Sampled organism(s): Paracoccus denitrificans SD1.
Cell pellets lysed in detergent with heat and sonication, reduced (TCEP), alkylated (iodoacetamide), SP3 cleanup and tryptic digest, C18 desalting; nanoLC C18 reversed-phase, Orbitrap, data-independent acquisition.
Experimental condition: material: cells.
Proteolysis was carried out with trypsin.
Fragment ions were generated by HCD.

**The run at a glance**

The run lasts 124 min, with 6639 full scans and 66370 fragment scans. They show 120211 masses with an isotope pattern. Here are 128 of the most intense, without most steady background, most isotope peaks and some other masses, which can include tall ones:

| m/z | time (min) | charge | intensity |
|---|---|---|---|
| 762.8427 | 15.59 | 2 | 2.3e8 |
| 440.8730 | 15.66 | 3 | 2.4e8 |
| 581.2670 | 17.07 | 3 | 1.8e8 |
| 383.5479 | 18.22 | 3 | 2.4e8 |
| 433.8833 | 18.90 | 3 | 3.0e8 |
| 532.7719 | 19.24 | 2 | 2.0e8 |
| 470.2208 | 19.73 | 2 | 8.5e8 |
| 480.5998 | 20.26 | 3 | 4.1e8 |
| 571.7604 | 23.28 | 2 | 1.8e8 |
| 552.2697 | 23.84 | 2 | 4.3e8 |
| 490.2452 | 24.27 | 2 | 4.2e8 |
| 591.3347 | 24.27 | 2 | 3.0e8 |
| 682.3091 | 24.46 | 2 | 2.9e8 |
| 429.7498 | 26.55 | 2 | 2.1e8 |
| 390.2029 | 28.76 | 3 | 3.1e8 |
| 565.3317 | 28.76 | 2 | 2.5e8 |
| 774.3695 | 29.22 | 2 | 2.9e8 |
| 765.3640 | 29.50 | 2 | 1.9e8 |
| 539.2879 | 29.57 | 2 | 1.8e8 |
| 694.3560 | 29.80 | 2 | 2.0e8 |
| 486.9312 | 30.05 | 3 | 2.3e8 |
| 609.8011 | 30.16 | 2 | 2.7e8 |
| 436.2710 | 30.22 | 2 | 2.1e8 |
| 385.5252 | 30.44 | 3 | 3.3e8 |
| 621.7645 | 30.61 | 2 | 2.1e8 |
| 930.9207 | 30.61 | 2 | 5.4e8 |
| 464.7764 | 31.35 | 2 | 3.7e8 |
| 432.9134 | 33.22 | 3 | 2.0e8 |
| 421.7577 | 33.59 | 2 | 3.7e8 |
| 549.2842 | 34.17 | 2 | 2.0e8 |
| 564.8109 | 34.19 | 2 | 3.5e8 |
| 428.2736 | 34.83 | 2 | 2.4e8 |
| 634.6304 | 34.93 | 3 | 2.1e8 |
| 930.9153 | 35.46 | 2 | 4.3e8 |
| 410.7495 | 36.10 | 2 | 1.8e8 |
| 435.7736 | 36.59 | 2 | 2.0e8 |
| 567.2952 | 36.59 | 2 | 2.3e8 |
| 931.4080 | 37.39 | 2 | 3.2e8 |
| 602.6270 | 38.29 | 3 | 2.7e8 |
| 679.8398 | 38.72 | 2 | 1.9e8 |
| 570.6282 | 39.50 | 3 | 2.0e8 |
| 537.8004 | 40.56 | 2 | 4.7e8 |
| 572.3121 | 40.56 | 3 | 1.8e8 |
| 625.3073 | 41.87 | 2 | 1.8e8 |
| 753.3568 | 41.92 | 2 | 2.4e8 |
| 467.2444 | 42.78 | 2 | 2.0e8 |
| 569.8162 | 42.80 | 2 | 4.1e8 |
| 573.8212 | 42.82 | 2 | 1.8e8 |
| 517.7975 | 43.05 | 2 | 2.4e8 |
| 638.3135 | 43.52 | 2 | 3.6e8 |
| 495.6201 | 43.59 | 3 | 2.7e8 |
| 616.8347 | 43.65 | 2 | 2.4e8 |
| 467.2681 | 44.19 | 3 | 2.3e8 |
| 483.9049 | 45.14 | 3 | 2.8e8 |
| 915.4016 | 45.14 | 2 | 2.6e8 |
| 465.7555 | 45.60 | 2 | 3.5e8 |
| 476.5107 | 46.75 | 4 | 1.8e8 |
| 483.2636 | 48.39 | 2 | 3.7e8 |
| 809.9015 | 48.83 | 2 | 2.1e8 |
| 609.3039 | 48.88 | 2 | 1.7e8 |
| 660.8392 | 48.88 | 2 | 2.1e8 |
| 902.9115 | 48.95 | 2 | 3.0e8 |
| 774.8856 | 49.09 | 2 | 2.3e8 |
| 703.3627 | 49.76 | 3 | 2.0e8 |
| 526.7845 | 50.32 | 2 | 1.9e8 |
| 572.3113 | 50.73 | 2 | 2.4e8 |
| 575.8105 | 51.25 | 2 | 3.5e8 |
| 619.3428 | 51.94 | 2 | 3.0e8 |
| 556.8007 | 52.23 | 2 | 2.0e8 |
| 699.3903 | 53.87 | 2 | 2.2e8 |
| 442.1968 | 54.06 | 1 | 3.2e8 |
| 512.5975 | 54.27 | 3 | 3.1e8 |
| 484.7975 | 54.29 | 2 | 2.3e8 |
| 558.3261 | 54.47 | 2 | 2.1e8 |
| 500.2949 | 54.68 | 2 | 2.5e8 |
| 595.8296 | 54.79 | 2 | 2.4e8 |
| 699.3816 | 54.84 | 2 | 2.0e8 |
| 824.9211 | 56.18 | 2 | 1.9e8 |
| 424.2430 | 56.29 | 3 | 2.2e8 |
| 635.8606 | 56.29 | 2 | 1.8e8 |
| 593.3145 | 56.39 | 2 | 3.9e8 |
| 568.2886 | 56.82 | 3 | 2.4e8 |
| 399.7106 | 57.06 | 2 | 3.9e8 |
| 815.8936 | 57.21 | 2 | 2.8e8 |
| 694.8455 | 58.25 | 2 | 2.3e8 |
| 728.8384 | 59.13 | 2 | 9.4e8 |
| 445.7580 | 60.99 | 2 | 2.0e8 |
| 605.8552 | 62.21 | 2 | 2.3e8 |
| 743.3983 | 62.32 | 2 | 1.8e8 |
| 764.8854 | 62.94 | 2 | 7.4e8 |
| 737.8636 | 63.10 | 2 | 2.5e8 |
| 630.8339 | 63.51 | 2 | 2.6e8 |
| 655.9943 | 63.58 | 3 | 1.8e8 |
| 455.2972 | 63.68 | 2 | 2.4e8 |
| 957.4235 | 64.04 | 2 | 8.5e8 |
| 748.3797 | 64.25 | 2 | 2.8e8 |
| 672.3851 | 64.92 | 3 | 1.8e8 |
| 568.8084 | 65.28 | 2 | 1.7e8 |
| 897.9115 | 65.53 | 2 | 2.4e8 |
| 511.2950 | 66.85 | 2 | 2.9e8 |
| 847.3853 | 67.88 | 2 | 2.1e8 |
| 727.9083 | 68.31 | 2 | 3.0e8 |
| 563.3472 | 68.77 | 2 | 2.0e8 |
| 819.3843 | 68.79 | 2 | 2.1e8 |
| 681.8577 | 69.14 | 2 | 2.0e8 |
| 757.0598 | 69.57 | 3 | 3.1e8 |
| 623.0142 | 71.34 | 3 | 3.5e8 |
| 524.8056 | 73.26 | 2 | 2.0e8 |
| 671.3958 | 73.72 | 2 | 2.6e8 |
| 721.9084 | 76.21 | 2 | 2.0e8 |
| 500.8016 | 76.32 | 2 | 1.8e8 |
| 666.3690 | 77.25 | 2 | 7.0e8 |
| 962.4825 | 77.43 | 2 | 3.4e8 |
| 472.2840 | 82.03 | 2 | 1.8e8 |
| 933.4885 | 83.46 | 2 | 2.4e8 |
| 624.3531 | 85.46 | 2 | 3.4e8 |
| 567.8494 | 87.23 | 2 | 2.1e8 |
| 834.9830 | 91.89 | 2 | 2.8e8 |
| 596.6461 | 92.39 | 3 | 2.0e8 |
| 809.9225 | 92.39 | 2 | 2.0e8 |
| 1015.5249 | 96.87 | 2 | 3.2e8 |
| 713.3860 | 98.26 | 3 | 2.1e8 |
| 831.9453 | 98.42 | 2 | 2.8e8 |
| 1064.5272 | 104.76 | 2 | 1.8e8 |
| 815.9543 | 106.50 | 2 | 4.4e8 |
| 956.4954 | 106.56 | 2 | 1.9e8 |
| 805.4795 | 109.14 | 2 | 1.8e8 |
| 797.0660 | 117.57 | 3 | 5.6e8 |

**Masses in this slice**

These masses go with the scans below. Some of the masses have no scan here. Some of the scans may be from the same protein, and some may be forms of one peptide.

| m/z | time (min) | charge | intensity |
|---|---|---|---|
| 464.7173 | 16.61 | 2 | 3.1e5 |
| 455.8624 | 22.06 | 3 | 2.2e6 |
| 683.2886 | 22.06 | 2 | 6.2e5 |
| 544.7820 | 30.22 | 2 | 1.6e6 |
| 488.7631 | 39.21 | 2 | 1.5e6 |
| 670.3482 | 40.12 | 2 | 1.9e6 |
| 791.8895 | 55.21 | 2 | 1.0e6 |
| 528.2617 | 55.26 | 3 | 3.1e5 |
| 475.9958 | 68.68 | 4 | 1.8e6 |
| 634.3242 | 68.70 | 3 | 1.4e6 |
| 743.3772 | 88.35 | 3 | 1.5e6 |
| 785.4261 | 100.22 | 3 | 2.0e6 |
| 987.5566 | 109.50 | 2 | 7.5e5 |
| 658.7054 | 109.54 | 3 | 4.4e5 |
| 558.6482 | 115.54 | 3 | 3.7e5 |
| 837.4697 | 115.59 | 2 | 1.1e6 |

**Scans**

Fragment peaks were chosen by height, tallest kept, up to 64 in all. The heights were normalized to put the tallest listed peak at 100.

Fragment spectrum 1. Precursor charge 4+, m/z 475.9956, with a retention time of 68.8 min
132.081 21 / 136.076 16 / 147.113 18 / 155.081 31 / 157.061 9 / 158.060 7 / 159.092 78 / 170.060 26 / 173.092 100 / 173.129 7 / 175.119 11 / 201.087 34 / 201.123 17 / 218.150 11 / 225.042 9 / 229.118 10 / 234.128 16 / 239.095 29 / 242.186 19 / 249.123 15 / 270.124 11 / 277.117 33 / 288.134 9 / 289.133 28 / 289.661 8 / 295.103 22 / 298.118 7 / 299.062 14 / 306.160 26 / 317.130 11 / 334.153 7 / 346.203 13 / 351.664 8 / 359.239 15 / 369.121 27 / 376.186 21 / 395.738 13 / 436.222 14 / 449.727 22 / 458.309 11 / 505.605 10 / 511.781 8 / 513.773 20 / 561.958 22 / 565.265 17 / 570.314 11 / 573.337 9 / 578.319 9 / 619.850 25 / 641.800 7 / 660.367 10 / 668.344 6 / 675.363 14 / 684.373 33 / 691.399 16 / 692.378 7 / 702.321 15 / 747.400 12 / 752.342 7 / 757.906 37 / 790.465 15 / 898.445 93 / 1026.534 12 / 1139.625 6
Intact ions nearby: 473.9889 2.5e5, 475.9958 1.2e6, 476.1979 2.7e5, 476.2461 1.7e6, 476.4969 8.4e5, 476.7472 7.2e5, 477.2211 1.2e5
Peptide call: AEWFEVLKPVHESMAK (0.99)
Fragment annotation:
* 147.113 = y1+
* 159.092 = imm W
* 173.092 = a2+
* 201.087 = b2+
* 201.123 = y2-NH3+
* 218.150 = y2+
* 229.118 = internal EV
* 242.186 = internal LK
* 249.123 = internal FE-CO
* 277.117 = internal FE
* 306.160 = internal WF-CO
* 334.153 = internal WF
* 351.664 = y6++
* 376.186 = internal FEV
* 436.222 = y4+
* 449.727 = y8++
* 505.605 = y13+++
* 513.773 = y9++
* 565.265 = y5+
* 570.314 = y10++
* 619.850 = y11++
* 675.363 = y12-H2O++
* 684.373 = y12++
* 702.321 = y6+
* 757.906 = y13++
* 898.445 = y8+
* 1026.534 = y9+
* 1139.625 = y10+

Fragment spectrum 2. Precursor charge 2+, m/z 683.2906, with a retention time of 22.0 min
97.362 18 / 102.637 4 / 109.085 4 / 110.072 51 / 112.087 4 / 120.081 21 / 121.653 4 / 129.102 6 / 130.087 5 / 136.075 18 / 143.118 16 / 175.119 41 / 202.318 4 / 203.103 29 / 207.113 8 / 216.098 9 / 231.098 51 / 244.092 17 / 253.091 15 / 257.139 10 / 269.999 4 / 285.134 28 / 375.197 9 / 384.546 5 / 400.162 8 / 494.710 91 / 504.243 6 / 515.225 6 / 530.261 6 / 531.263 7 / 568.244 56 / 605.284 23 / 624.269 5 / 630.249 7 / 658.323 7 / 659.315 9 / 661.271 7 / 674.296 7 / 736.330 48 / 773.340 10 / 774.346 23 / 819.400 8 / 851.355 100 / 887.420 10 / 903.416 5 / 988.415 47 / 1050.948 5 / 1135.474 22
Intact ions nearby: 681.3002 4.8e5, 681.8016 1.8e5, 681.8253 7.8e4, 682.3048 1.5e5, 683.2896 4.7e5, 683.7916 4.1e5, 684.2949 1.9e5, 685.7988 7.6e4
Peptide call: TEFHDMTEAER (0.99)
Fragment annotation:
* 110.072 = imm H
* 112.087 = imm R-NH3
* 120.081 = imm F
* 175.119 = y1+
* 203.103 = a2+
* 231.098 = b2+
* 253.091 = internal HD
* 257.139 = internal FH-CO
* 285.134 = internal FH
* 375.197 = y3+
* 400.162 = internal FHD
* 494.710 = y8++
* 504.243 = y4+
* 515.225 = b4+
* 568.244 = y9++
* 605.284 = y5+
* 630.249 = b5+
* 736.330 = y6+
* 851.355 = y7+
* 988.415 = y8+
* 1135.474 = y9+

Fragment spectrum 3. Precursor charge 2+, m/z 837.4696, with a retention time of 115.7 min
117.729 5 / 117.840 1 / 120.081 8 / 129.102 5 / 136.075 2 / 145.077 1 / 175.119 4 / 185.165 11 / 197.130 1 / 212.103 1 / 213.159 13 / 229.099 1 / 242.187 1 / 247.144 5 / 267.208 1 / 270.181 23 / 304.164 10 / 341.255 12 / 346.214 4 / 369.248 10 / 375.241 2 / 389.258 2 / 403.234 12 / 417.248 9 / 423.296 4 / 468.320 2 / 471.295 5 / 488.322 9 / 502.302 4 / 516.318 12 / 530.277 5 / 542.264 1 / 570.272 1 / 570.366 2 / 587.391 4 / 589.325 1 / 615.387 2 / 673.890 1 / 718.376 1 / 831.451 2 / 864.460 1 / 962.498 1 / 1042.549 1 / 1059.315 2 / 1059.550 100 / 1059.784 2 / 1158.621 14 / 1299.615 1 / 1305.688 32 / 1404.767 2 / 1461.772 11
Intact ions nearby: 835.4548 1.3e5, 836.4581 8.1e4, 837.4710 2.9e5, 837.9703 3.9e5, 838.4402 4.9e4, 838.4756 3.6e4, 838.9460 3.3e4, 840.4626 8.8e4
Peptide call: VLGVFVPMIEALTER (0.99)
Fragment annotation:
* 120.081 = imm F
* 175.119 = y1+
* 185.165 = a2+
* 197.130 = internal VP
* 213.159 = b2+
* 229.099 = internal PM
* 242.187 = a3+
* 247.144 = internal VF
* 270.181 = b3+
* 304.164 = y2+
* 341.255 = a4+
* 346.214 = internal VFV
* 369.248 = b4+
* 403.234 = internal GVFV
* 417.248 = internal LGVF
* 488.322 = a5+
* 516.318 = b5+
* 530.277 = y9++
* 542.264 = internal PMIEA
* 587.391 = a6+
* 589.325 = y5+
* 615.387 = b6+
* 718.376 = y6+
* 831.451 = y7+
* 962.498 = y8+
* 1059.550 = y9+
* 1158.621 = y10+
* 1305.688 = y11+
* 1404.767 = y12+
* 1461.772 = y13+

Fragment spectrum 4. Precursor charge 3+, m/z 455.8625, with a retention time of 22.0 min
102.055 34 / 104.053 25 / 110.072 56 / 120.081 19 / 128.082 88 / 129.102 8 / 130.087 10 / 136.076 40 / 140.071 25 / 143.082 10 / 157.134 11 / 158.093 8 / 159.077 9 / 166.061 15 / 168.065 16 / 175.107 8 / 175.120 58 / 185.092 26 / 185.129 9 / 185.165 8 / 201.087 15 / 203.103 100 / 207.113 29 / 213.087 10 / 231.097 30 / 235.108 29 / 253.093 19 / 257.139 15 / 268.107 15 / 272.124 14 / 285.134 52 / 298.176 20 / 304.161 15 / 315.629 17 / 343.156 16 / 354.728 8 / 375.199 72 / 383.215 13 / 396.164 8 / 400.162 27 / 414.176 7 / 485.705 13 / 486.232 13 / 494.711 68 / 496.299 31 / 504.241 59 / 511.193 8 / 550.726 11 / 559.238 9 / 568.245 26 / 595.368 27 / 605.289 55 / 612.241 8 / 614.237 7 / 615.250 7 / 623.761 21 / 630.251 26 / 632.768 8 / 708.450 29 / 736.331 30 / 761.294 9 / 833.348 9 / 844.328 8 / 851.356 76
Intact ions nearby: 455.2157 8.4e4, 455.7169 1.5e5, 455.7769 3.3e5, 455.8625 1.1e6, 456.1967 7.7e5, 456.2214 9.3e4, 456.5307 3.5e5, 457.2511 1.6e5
The same neutral mass as scan 2, at another charge and at about the same time. The peaks in common include that scan's y1+, y3+, y4+, y5+, y6+, y7+, y8++ and y9++.
Peptide call: TEFHDMTEAER (0.99)
Fragment annotation:
* 102.055 = imm E
* 104.053 = imm M
* 110.072 = imm H
* 120.081 = imm F
* 158.093 = y1-NH3+
* 175.120 = y1+
* 201.087 = internal EA
* 203.103 = a2+
* 213.087 = b2-H2O+
* 231.097 = b2+
* 253.093 = internal HD
* 257.139 = internal FH-CO
* 285.134 = internal FH
* 304.161 = y2+
* 315.629 = b5++
* 375.199 = y3+
* 396.164 = internal EFH-H2O
* 400.162 = internal FHD
* 414.176 = internal EFH
* 485.705 = y8-H2O++
* 486.232 = y4-H2O+
* 494.711 = y8++
* 504.241 = y4+
* 559.238 = y9-H2O++
* 568.245 = y9++
* 605.289 = y5+
* 612.241 = b5-H2O+
* 623.761 = y10-H2O++
* 630.251 = b5+
* 632.768 = y10++
* 736.331 = y6+
* 761.294 = b6+
* 833.348 = y7-H2O+
* 844.328 = b7-H2O+
* 851.356 = y7+
Probably co-isolated: TTLVIAHR (2+), giving y3+ 383.215, y4+ 496.299, y5+ 595.368, y6+ 708.450

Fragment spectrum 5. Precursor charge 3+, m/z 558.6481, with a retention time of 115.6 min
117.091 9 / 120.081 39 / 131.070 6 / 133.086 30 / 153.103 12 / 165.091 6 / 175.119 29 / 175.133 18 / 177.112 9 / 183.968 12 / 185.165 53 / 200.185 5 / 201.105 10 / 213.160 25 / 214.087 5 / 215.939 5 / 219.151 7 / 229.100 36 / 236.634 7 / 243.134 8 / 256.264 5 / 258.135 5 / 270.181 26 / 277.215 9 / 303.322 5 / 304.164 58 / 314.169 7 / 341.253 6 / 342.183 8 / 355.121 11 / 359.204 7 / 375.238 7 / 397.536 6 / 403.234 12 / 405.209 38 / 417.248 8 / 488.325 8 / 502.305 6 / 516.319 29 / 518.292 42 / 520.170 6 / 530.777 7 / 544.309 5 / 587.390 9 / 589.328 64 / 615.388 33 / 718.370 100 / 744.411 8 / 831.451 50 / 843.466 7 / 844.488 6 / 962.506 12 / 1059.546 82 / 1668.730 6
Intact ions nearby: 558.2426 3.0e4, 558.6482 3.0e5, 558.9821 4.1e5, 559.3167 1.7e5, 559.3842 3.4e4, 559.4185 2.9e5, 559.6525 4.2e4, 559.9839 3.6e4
Same neutral mass as scan 3, in a different charge state and at about the same time. Shared peaks include scan 3's b6+, y1+, y2+, y5+, y6+, y7+, y8+ and y9+.
Peptide call: VLGVFVPMIEALTER (0.99)
Fragment annotation:
* 120.081 = imm F
* 175.119 = y1+
* 185.165 = a2+
* 201.105 = internal PM-CO
* 213.160 = b2+
* 229.100 = internal PM
* 243.134 = internal IE
* 270.181 = b3+
* 304.164 = y2+
* 314.169 = internal IEA
* 342.183 = internal PMI
* 403.234 = internal GVFV
* 405.209 = y3+
* 417.248 = internal LGVF
* 488.325 = a5+
* 516.319 = b5+
* 518.292 = y4+
* 587.390 = a6+
* 589.328 = y5+
* 615.388 = b6+
* 718.370 = y6+
* 831.451 = y7+
* 843.466 = b8+
* 962.506 = y8+
* 1059.546 = y9+

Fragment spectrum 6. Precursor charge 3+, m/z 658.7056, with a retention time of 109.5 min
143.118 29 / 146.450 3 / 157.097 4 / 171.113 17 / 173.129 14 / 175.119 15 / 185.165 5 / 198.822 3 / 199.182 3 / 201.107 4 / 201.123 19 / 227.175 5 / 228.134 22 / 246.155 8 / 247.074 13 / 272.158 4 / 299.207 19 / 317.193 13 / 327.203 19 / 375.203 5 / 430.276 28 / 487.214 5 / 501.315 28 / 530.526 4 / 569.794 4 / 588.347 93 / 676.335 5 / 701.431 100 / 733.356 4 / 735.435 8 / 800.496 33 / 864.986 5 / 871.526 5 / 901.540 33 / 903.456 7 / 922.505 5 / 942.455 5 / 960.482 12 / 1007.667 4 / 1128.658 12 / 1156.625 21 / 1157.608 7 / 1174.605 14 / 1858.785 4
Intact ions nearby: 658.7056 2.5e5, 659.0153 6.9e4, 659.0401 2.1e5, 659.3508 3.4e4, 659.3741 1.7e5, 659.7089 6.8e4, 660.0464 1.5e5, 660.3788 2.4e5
Peptide call: AVGVFDSGLGGLTVLSAIAAR (0.99)
Fragment annotation:
* 143.118 = a2+
* 157.097 = internal VG
* 171.113 = b2+
* 173.129 = internal TV-CO
* 175.119 = y1+
* 201.123 = internal TV
* 228.134 = b3+
* 246.155 = y2+
* 272.158 = internal GLT
* 299.207 = a4+
* 317.193 = y3+
* 327.203 = b4+
* 430.276 = y4+
* 501.315 = y5+
* 588.347 = y6+
* 676.335 = b7+
* 701.431 = y7+
* 733.356 = b8+
* 800.496 = y8+
* 864.986 = y18-H2O++
* 901.540 = y9+
* 903.456 = b10+
* 960.482 = b11+
* 1174.605 = b13+

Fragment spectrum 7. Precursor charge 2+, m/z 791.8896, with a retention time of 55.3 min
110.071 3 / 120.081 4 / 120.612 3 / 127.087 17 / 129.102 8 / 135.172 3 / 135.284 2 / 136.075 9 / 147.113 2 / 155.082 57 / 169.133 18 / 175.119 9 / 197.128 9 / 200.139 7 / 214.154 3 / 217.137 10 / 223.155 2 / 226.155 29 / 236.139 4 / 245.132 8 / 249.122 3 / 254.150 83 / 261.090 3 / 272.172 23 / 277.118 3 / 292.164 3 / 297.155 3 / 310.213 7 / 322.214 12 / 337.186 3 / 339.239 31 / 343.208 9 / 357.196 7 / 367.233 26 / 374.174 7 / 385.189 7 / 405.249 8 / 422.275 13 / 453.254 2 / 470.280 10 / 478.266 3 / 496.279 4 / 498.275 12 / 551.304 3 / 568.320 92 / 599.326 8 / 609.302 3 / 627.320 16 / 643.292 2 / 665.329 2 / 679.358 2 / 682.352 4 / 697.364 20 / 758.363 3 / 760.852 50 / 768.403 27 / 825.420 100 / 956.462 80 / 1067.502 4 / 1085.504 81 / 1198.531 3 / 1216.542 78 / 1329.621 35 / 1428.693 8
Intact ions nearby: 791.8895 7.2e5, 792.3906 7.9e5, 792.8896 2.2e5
Peptide call: GPVLMEMGAEPQAPR (0.99)
Fragment annotation:
* 127.087 = a2+
* 155.082 = b2+
* 169.133 = internal PV-CO
* 175.119 = y1+
* 197.128 = internal PV
* 217.137 = internal LM-CO
* 226.155 = a3+
* 236.139 = b3-H2O+
* 245.132 = internal LM
* 254.150 = b3+
* 261.090 = internal ME
* 272.172 = y2+
* 297.155 = internal PQA
* 310.213 = internal PVL
* 339.239 = a4+
* 343.208 = y3+
* 367.233 = b4+
* 374.174 = internal LME
* 453.254 = y4-H2O+
* 470.280 = a5+
* 498.275 = b5+
* 568.320 = y5+
* 609.302 = b6-H2O+
* 627.320 = b6+
* 679.358 = y6-H2O+
* 697.364 = y6+
* 758.363 = b7+
* 768.403 = y7+
* 825.420 = y8+
* 956.462 = y9+
* 1067.502 = y10-H2O+
* 1085.504 = y10+
* 1198.531 = y11-H2O+
* 1216.542 = y11+
* 1329.621 = y12+
* 1428.693 = y13+

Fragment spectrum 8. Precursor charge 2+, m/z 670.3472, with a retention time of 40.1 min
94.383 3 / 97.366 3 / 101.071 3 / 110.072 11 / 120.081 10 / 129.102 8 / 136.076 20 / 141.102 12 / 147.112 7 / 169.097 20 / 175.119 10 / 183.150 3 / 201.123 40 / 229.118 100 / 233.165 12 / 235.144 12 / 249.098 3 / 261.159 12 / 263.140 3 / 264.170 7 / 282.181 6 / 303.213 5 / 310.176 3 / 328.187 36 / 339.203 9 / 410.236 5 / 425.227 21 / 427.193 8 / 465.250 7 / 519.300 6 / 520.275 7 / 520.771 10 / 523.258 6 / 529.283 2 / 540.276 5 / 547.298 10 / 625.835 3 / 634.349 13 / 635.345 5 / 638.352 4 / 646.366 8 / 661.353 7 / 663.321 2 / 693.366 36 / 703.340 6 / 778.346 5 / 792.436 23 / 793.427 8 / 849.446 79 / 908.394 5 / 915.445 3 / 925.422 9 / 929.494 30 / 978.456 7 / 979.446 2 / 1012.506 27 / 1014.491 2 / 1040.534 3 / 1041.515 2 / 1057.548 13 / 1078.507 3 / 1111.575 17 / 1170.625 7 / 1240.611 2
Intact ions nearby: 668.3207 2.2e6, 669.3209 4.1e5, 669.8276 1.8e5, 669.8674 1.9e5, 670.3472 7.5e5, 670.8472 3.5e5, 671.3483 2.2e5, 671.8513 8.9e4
Peptide call: VEVYPNSQLYK (0.99)
Fragment annotation:
* 101.071 = imm Q
* 129.102 = y1-H2O+
* 136.076 = imm Y
* 147.112 = y1+
* 201.123 = a2+
* 229.118 = b2+
* 235.144 = internal VY-CO
* 263.140 = internal VY
* 310.176 = y2+
* 328.187 = b3+
* 425.227 = y7++
* 427.193 = internal PNSQ
* 540.276 = internal PNSQL
* 638.352 = y5+
* 703.340 = internal PNSQLY
* 849.446 = y7+
* 1012.506 = y8+
* 1111.575 = y9+
* 1240.611 = y10+

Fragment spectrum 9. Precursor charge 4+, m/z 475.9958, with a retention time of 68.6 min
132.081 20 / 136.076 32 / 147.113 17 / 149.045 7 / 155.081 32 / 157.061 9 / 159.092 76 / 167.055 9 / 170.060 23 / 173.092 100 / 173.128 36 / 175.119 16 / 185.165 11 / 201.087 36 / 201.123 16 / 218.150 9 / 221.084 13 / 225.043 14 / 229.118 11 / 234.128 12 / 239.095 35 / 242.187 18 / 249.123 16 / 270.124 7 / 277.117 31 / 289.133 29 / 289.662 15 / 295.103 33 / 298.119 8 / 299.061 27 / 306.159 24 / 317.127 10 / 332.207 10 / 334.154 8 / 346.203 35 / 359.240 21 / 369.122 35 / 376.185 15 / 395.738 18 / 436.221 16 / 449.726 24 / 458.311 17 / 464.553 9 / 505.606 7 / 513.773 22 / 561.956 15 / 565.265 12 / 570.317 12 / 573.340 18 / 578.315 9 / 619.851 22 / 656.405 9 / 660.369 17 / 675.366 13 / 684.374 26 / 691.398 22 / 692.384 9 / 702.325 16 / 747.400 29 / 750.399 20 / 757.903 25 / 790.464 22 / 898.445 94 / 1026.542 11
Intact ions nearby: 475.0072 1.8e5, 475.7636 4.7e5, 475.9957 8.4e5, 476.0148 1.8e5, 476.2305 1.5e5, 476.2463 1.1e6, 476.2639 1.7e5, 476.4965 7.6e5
The same precursor as scan 1 and at about the same time. Shared peaks include scan 1's y8++, y9+, y9++, y10++, y11++, y12++, y13++ and y13+++.
Peptide call: AEWFEVLKPVHESMAK (0.99)
Fragment annotation:
* 147.113 = y1+
* 159.092 = imm W
* 173.092 = a2+
* 201.087 = b2+
* 201.123 = y2-NH3+
* 218.150 = y2+
* 229.118 = internal EV
* 242.187 = internal LK
* 249.123 = internal FE-CO
* 277.117 = internal FE
* 306.159 = internal WF-CO
* 334.154 = internal WF
* 376.185 = internal FEV
* 436.221 = y4+
* 449.726 = y8++
* 505.606 = y13+++
* 513.773 = y9++
* 565.265 = y5+
* 570.317 = y10++
* 619.851 = y11++
* 675.366 = y12-H2O++
* 684.374 = y12++
* 702.325 = y6+
* 757.903 = y13++
* 898.445 = y8+
* 1026.542 = y9+

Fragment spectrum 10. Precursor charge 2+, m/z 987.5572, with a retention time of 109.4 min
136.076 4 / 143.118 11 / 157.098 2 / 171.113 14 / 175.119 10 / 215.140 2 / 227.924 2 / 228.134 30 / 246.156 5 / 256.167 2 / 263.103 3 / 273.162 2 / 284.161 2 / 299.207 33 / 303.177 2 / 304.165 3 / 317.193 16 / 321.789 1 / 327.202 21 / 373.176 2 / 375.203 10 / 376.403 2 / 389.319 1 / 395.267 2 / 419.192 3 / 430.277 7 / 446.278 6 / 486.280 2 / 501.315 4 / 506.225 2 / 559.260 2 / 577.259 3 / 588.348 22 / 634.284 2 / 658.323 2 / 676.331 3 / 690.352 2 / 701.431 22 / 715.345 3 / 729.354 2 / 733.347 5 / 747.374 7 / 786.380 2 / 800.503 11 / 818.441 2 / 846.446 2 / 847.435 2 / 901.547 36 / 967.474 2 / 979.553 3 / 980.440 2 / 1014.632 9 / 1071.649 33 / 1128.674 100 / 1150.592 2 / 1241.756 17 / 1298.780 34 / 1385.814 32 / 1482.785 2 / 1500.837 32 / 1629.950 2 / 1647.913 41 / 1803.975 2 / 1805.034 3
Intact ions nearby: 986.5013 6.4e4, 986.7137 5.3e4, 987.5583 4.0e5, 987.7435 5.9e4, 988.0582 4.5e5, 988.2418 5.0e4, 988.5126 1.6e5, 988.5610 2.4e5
Same neutral mass as scan 6, at another charge and at about the same time. The peaks in common include that scan's y2+, y3+, y4+, y5+, y6+, y7+, y8+ and y9+.
Peptide call: AVGVFDSGLGGLTVLSAIAAR (0.99)
Fragment annotation:
* 143.118 = a2+
* 157.098 = internal VG
* 171.113 = b2+
* 175.119 = y1+
* 215.140 = internal LT
* 228.134 = b3+
* 246.156 = y2+
* 256.167 = internal VGV
* 263.103 = internal FD
* 299.207 = a4+
* 304.165 = internal GVF
* 317.193 = y3+
* 327.202 = b4+
* 419.192 = internal GVFD
* 430.277 = y4+
* 501.315 = y5+
* 588.348 = y6+
* 658.323 = b7-H2O+
* 676.331 = b7+
* 701.431 = y7+
* 715.345 = b8-H2O+
* 733.347 = b8+
* 800.503 = y8+
* 901.547 = y9+
* 1014.632 = y10+
* 1071.649 = y11+
* 1128.674 = y12+
* 1241.756 = y13+
* 1298.780 = y14+
* 1385.814 = y15+
* 1500.837 = y16+
* 1647.913 = y17+

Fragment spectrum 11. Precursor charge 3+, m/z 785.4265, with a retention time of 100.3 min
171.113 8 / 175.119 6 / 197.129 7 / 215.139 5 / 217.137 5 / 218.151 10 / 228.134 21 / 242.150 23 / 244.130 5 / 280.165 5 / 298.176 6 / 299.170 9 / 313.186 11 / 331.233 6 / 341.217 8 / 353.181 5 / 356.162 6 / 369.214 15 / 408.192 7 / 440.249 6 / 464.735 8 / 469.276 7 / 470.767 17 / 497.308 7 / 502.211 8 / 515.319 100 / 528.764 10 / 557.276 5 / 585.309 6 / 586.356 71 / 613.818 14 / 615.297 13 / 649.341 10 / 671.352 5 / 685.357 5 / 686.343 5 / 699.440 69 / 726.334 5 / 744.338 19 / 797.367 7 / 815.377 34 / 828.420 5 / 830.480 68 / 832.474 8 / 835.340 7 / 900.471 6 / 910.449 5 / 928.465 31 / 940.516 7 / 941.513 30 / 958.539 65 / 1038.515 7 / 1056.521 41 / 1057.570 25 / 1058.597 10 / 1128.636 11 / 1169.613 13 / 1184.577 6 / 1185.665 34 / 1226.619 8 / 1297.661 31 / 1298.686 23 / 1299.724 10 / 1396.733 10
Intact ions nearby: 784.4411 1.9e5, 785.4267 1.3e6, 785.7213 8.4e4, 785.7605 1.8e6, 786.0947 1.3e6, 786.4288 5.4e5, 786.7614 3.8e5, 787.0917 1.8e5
Peptide call: DKEELEALQLGAVQMLAPSLAK (0.99)
Fragment annotation:
* 171.113 = internal LG
* 218.151 = y2+
* 228.134 = internal VQ
* 242.150 = internal LQ
* 244.130 = b2+
* 280.165 = internal PSL-H2O
* 298.176 = internal PSL
* 299.170 = internal QLG
* 313.186 = internal ALQ
* 331.233 = y3+
* 341.217 = y7-H2O++
* 369.214 = internal LAPS
* 408.192 = b7++
* 464.735 = b8++
* 470.767 = y9-H2O++
* 497.308 = y5-H2O+
* 502.211 = b4+
* 515.319 = y5+
* 528.764 = b9++
* 585.309 = b10++
* 586.356 = y6+
* 613.818 = b11++
* 615.297 = b5+
* 649.341 = b12++
* 699.440 = y7+
* 726.334 = b6-H2O+
* 744.338 = b6+
* 797.367 = b7-H2O+
* 815.377 = b7+
* 828.420 = b15++
* 830.480 = y8+
* 900.471 = a8+
* 910.449 = b8-H2O+
* 928.465 = b8+
* 941.513 = y9-NH3+
* 958.539 = y9+
* 1038.515 = b9-H2O+
* 1056.521 = b9+
* 1128.636 = y11+
* 1169.613 = b10+
* 1185.665 = y12+
* 1226.619 = b11+
* 1297.661 = b12+
* 1396.733 = b13+

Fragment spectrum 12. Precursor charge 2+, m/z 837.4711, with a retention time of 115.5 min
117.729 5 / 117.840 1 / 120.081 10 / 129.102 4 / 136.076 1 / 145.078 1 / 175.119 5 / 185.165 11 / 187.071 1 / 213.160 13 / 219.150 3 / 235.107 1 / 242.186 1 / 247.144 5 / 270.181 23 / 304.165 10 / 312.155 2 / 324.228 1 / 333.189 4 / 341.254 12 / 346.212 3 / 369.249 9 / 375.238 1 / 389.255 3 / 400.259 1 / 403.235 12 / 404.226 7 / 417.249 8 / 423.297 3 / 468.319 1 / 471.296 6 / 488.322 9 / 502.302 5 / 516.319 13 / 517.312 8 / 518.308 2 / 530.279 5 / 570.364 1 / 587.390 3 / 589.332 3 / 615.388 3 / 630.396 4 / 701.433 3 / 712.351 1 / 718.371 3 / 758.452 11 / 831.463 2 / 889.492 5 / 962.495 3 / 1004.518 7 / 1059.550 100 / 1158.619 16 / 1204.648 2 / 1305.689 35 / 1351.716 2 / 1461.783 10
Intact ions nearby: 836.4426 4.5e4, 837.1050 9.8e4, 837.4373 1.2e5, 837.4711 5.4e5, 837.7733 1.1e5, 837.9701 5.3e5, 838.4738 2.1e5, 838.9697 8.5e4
Same precursor as scan 3 and at about the same time. Recurring here: that scan's y6+, y7+, y8+, y9+, y9++, y10+, y11+ and y13+.
Peptide call: VLGVFVPMIEALTER (0.99)
Fragment annotation:
* 120.081 = imm F
* 175.119 = y1+
* 185.165 = a2+
* 213.160 = b2+
* 219.150 = internal VF-CO
* 242.186 = a3+
* 247.144 = internal VF
* 270.181 = b3+
* 304.165 = y2+
* 341.254 = a4+
* 346.212 = internal VFV
* 369.249 = b4+
* 403.235 = internal GVFV
* 417.249 = internal LGVF
* 488.322 = a5+
* 516.319 = b5+
* 530.279 = y9++
* 587.390 = a6+
* 589.332 = y5+
* 615.388 = b6+
* 718.371 = y6+
* 831.463 = y7+
* 962.495 = y8+
* 1059.550 = y9+
* 1158.619 = y10+
* 1305.689 = y11+
* 1461.783 = y13+

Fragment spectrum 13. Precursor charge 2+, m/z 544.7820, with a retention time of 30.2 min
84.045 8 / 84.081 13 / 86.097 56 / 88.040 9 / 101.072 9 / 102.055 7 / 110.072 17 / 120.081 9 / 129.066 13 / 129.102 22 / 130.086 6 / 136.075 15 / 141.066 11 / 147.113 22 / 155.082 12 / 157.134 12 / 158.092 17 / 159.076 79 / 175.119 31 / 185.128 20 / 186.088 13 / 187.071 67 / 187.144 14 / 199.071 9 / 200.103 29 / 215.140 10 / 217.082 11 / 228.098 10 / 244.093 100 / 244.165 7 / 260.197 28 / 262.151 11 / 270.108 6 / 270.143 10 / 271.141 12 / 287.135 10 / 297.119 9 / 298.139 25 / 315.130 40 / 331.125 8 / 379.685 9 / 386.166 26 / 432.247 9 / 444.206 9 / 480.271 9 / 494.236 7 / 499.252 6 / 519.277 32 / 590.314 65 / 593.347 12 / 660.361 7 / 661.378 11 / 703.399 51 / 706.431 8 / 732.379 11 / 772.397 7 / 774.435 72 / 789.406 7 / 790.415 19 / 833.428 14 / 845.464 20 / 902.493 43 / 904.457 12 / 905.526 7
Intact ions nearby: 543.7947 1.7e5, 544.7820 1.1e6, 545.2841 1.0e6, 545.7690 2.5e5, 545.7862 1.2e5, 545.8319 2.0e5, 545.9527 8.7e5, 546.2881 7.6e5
Peptide call: DAGAALASGDLK (0.99)
Fragment annotation:
* 84.081 = imm K-NH3
* 86.097 = imm L/I
* 88.040 = a1+
* 101.072 = internal AG-CO
* 129.066 = internal AG
* 129.102 = y1-H2O+
* 130.086 = y1-NH3+
* 147.113 = y1+
* 157.134 = internal AL-CO
* 159.076 = a2+
* 185.128 = internal AL
* 187.071 = b2+
* 200.103 = internal AGA
* 244.093 = b3+
* 260.197 = y2+
* 271.141 = internal AGAA
* 287.135 = a4+
* 297.119 = b4-H2O+
* 315.130 = b4+
* 331.125 = internal ASGD
* 386.166 = b5+
* 432.247 = y4+
* 499.252 = b6+
* 519.277 = y5+
* 590.314 = y6+
* 703.399 = y7+
* 774.435 = y8+
* 902.493 = y10+

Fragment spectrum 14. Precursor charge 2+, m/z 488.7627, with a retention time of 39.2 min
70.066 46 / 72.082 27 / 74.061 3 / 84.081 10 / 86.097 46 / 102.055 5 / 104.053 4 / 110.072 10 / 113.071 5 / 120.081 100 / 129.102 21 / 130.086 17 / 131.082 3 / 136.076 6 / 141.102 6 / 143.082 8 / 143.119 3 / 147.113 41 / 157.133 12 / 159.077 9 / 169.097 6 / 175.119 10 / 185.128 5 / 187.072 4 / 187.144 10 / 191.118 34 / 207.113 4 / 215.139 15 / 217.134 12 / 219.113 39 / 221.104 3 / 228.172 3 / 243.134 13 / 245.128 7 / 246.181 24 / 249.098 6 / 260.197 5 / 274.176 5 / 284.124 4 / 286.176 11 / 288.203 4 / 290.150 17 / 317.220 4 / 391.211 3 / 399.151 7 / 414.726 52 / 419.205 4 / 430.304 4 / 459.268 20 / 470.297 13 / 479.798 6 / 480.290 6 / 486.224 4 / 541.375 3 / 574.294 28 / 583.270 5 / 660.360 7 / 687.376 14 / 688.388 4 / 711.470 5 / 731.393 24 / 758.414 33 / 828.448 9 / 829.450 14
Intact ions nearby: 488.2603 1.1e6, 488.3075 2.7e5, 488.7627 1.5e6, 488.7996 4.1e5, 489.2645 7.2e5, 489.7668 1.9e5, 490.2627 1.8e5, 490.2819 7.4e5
Peptide call: FAAIDGINR (0.95)
Fragment annotation:
* 86.097 = imm L/I
* 120.081 = imm F
* 175.119 = y1+
* 191.118 = a2+
* 219.113 = b2+
* 290.150 = b3+
* 459.268 = y4+
* 574.294 = y5+
* 687.376 = y6+
* 758.414 = y7+
* 829.450 = y8+
Probably co-isolated: FPADDIAVK (2+), giving y1+ 147.113, b2+ 245.128, y2+ 246.181, y3+ 317.220, y4+ 430.304, y6+ 660.360, y7+ 731.393, y8+ 828.448

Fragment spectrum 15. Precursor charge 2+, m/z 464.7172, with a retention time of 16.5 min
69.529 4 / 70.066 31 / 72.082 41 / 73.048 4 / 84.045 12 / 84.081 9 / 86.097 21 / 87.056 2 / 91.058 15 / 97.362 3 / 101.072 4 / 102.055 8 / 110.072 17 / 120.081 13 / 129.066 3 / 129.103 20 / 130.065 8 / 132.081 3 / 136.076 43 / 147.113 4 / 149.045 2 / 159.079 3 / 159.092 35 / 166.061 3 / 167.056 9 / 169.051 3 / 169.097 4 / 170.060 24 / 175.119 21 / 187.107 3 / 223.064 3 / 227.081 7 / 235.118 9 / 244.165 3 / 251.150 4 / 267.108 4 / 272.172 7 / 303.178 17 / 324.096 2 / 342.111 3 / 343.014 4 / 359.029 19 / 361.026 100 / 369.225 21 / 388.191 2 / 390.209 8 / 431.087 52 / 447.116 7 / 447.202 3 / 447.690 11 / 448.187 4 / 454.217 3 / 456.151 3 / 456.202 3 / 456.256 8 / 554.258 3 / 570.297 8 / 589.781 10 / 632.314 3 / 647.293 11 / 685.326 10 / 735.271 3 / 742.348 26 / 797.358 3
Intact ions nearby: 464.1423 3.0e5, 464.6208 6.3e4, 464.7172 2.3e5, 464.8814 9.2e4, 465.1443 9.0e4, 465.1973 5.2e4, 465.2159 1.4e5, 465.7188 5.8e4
Peptide call: WGDNSPPR (0.99)
Fragment annotation:
* 70.066 = imm P
* 87.056 = imm N
* 159.092 = imm W
* 175.119 = y1+
* 272.172 = y2+
* 369.225 = y3+
* 456.151 = b4-NH3+
* 456.202 = precursor-NH3++
* 456.256 = y4+
* 570.297 = y5+
* 685.326 = y6+
* 742.348 = y7+

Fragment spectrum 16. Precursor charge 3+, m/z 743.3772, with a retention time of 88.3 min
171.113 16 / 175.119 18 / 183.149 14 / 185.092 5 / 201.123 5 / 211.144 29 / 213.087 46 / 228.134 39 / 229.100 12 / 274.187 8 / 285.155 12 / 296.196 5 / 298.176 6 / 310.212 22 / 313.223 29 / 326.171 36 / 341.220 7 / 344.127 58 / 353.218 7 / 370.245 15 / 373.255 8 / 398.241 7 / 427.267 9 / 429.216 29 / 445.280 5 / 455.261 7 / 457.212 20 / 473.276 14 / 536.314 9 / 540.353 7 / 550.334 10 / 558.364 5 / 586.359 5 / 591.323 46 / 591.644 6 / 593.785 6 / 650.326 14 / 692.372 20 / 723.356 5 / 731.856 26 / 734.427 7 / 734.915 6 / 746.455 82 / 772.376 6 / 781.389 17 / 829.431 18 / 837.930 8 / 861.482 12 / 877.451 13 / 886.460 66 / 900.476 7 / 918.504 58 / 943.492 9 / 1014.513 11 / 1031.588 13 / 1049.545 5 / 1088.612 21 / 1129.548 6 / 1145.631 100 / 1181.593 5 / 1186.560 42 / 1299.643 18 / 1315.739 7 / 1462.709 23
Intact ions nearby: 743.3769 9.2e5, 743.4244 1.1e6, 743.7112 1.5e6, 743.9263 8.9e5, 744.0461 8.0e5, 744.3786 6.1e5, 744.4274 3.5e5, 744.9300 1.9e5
Peptide call: MPDLPLVYLGDNAHTPYGVR (0.99)
Fragment annotation:
* 175.119 = y1+
* 229.100 = b2+
* 274.187 = y2+
* 310.212 = internal PLV
* 326.171 = internal PDL
* 344.127 = b3+
* 429.216 = a4+
* 457.212 = b4+
* 473.276 = internal PLVY
* 586.359 = internal PLVYL
* 591.323 = y5+
* 593.785 = y11++
* 650.326 = y12++
* 692.372 = y6+
* 731.856 = y13++
* 781.389 = y14++
* 829.431 = y7+
* 837.930 = y15++
* 877.451 = y16-H2O++
* 886.460 = y16++
* 900.476 = y8+
* 1014.513 = y9+
* 1129.548 = y10+
* 1186.560 = y11+
* 1299.643 = y12+
* 1462.709 = y13+
Probably co-isolated: GLGIGGLGDPLYVVR (2+), giving b2+ 171.113, b3+ 228.134, b4+ 341.220, y3+ 373.255, b5+ 398.241, b6+ 455.261, y6+ 746.455, y7+ 861.482, y8+ 918.504, y9+ 1031.588, y10+ 1088.612, y11+ 1145.631, y13+ 1315.739

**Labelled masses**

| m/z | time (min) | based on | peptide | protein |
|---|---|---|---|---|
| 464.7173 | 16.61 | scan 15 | WGDNSPPR | murI |
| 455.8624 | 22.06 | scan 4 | TEFHDMTEAER | TRAP dicarboxylate transporter, DctP subunit (A1B9J2) |
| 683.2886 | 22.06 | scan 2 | TEFHDMTEAER | TRAP dicarboxylate transporter, DctP subunit (A1B9J2) |
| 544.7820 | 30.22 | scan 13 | DAGAALASGDLK | TIGR01620 family protein (A1AZQ6) |
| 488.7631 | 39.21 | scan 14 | FAAIDGINR | TIGR01620 family protein (A1AZQ6) |
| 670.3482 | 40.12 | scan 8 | VEVYPNSQLYK | TRAP dicarboxylate transporter, DctP subunit (A1B9J2) |
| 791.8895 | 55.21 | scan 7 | GPVLMEMGAEPQAPR | TIGR01620 family protein (A1AZQ6) |
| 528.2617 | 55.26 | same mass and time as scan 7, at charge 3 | GPVLMEMGAEPQAPR | TIGR01620 family protein (A1AZQ6) |
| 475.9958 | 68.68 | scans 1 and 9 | AEWFEVLKPVHESMAK | TRAP dicarboxylate transporter, DctP subunit (A1B9J2) |
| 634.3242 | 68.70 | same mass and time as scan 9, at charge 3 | AEWFEVLKPVHESMAK | TRAP dicarboxylate transporter, DctP subunit (A1B9J2) |
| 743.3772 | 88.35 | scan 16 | MPDLPLVYLGDNAHTPYGVR | murI |
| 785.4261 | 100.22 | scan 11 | DKEELEALQLGAVQMLAPSLAK | TRAP dicarboxylate transporter, DctP subunit (A1B9J2) |
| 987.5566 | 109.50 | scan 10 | AVGVFDSGLGGLTVLSAIAAR | murI |
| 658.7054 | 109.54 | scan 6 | AVGVFDSGLGGLTVLSAIAAR | murI |
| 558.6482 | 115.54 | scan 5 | VLGVFVPMIEALTER | murI |
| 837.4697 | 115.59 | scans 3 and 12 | VLGVFVPMIEALTER | murI |

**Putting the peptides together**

- Scans 1, 2, 4, 8, 9 and 11: 4 peptides of TRAP dicarboxylate transporter, DctP subunit (Pden_4122, A1B9J2). These scans cover residues 65-97 and 292-318 of its 335 residues.
- Scans 3, 5, 6, 10, 12, 15 and 16: 4 peptides of Glutamate racemase (murI, A1B945). These scans cover residues 2-42, 92-106 and 108-115 of its 270 residues.
- Scans 7, 13 and 14: 3 peptides of TIGR01620 family protein (Pden_0638, A1AZQ6). These scans cover residues 9-23 and 150-170 of its 369 residues.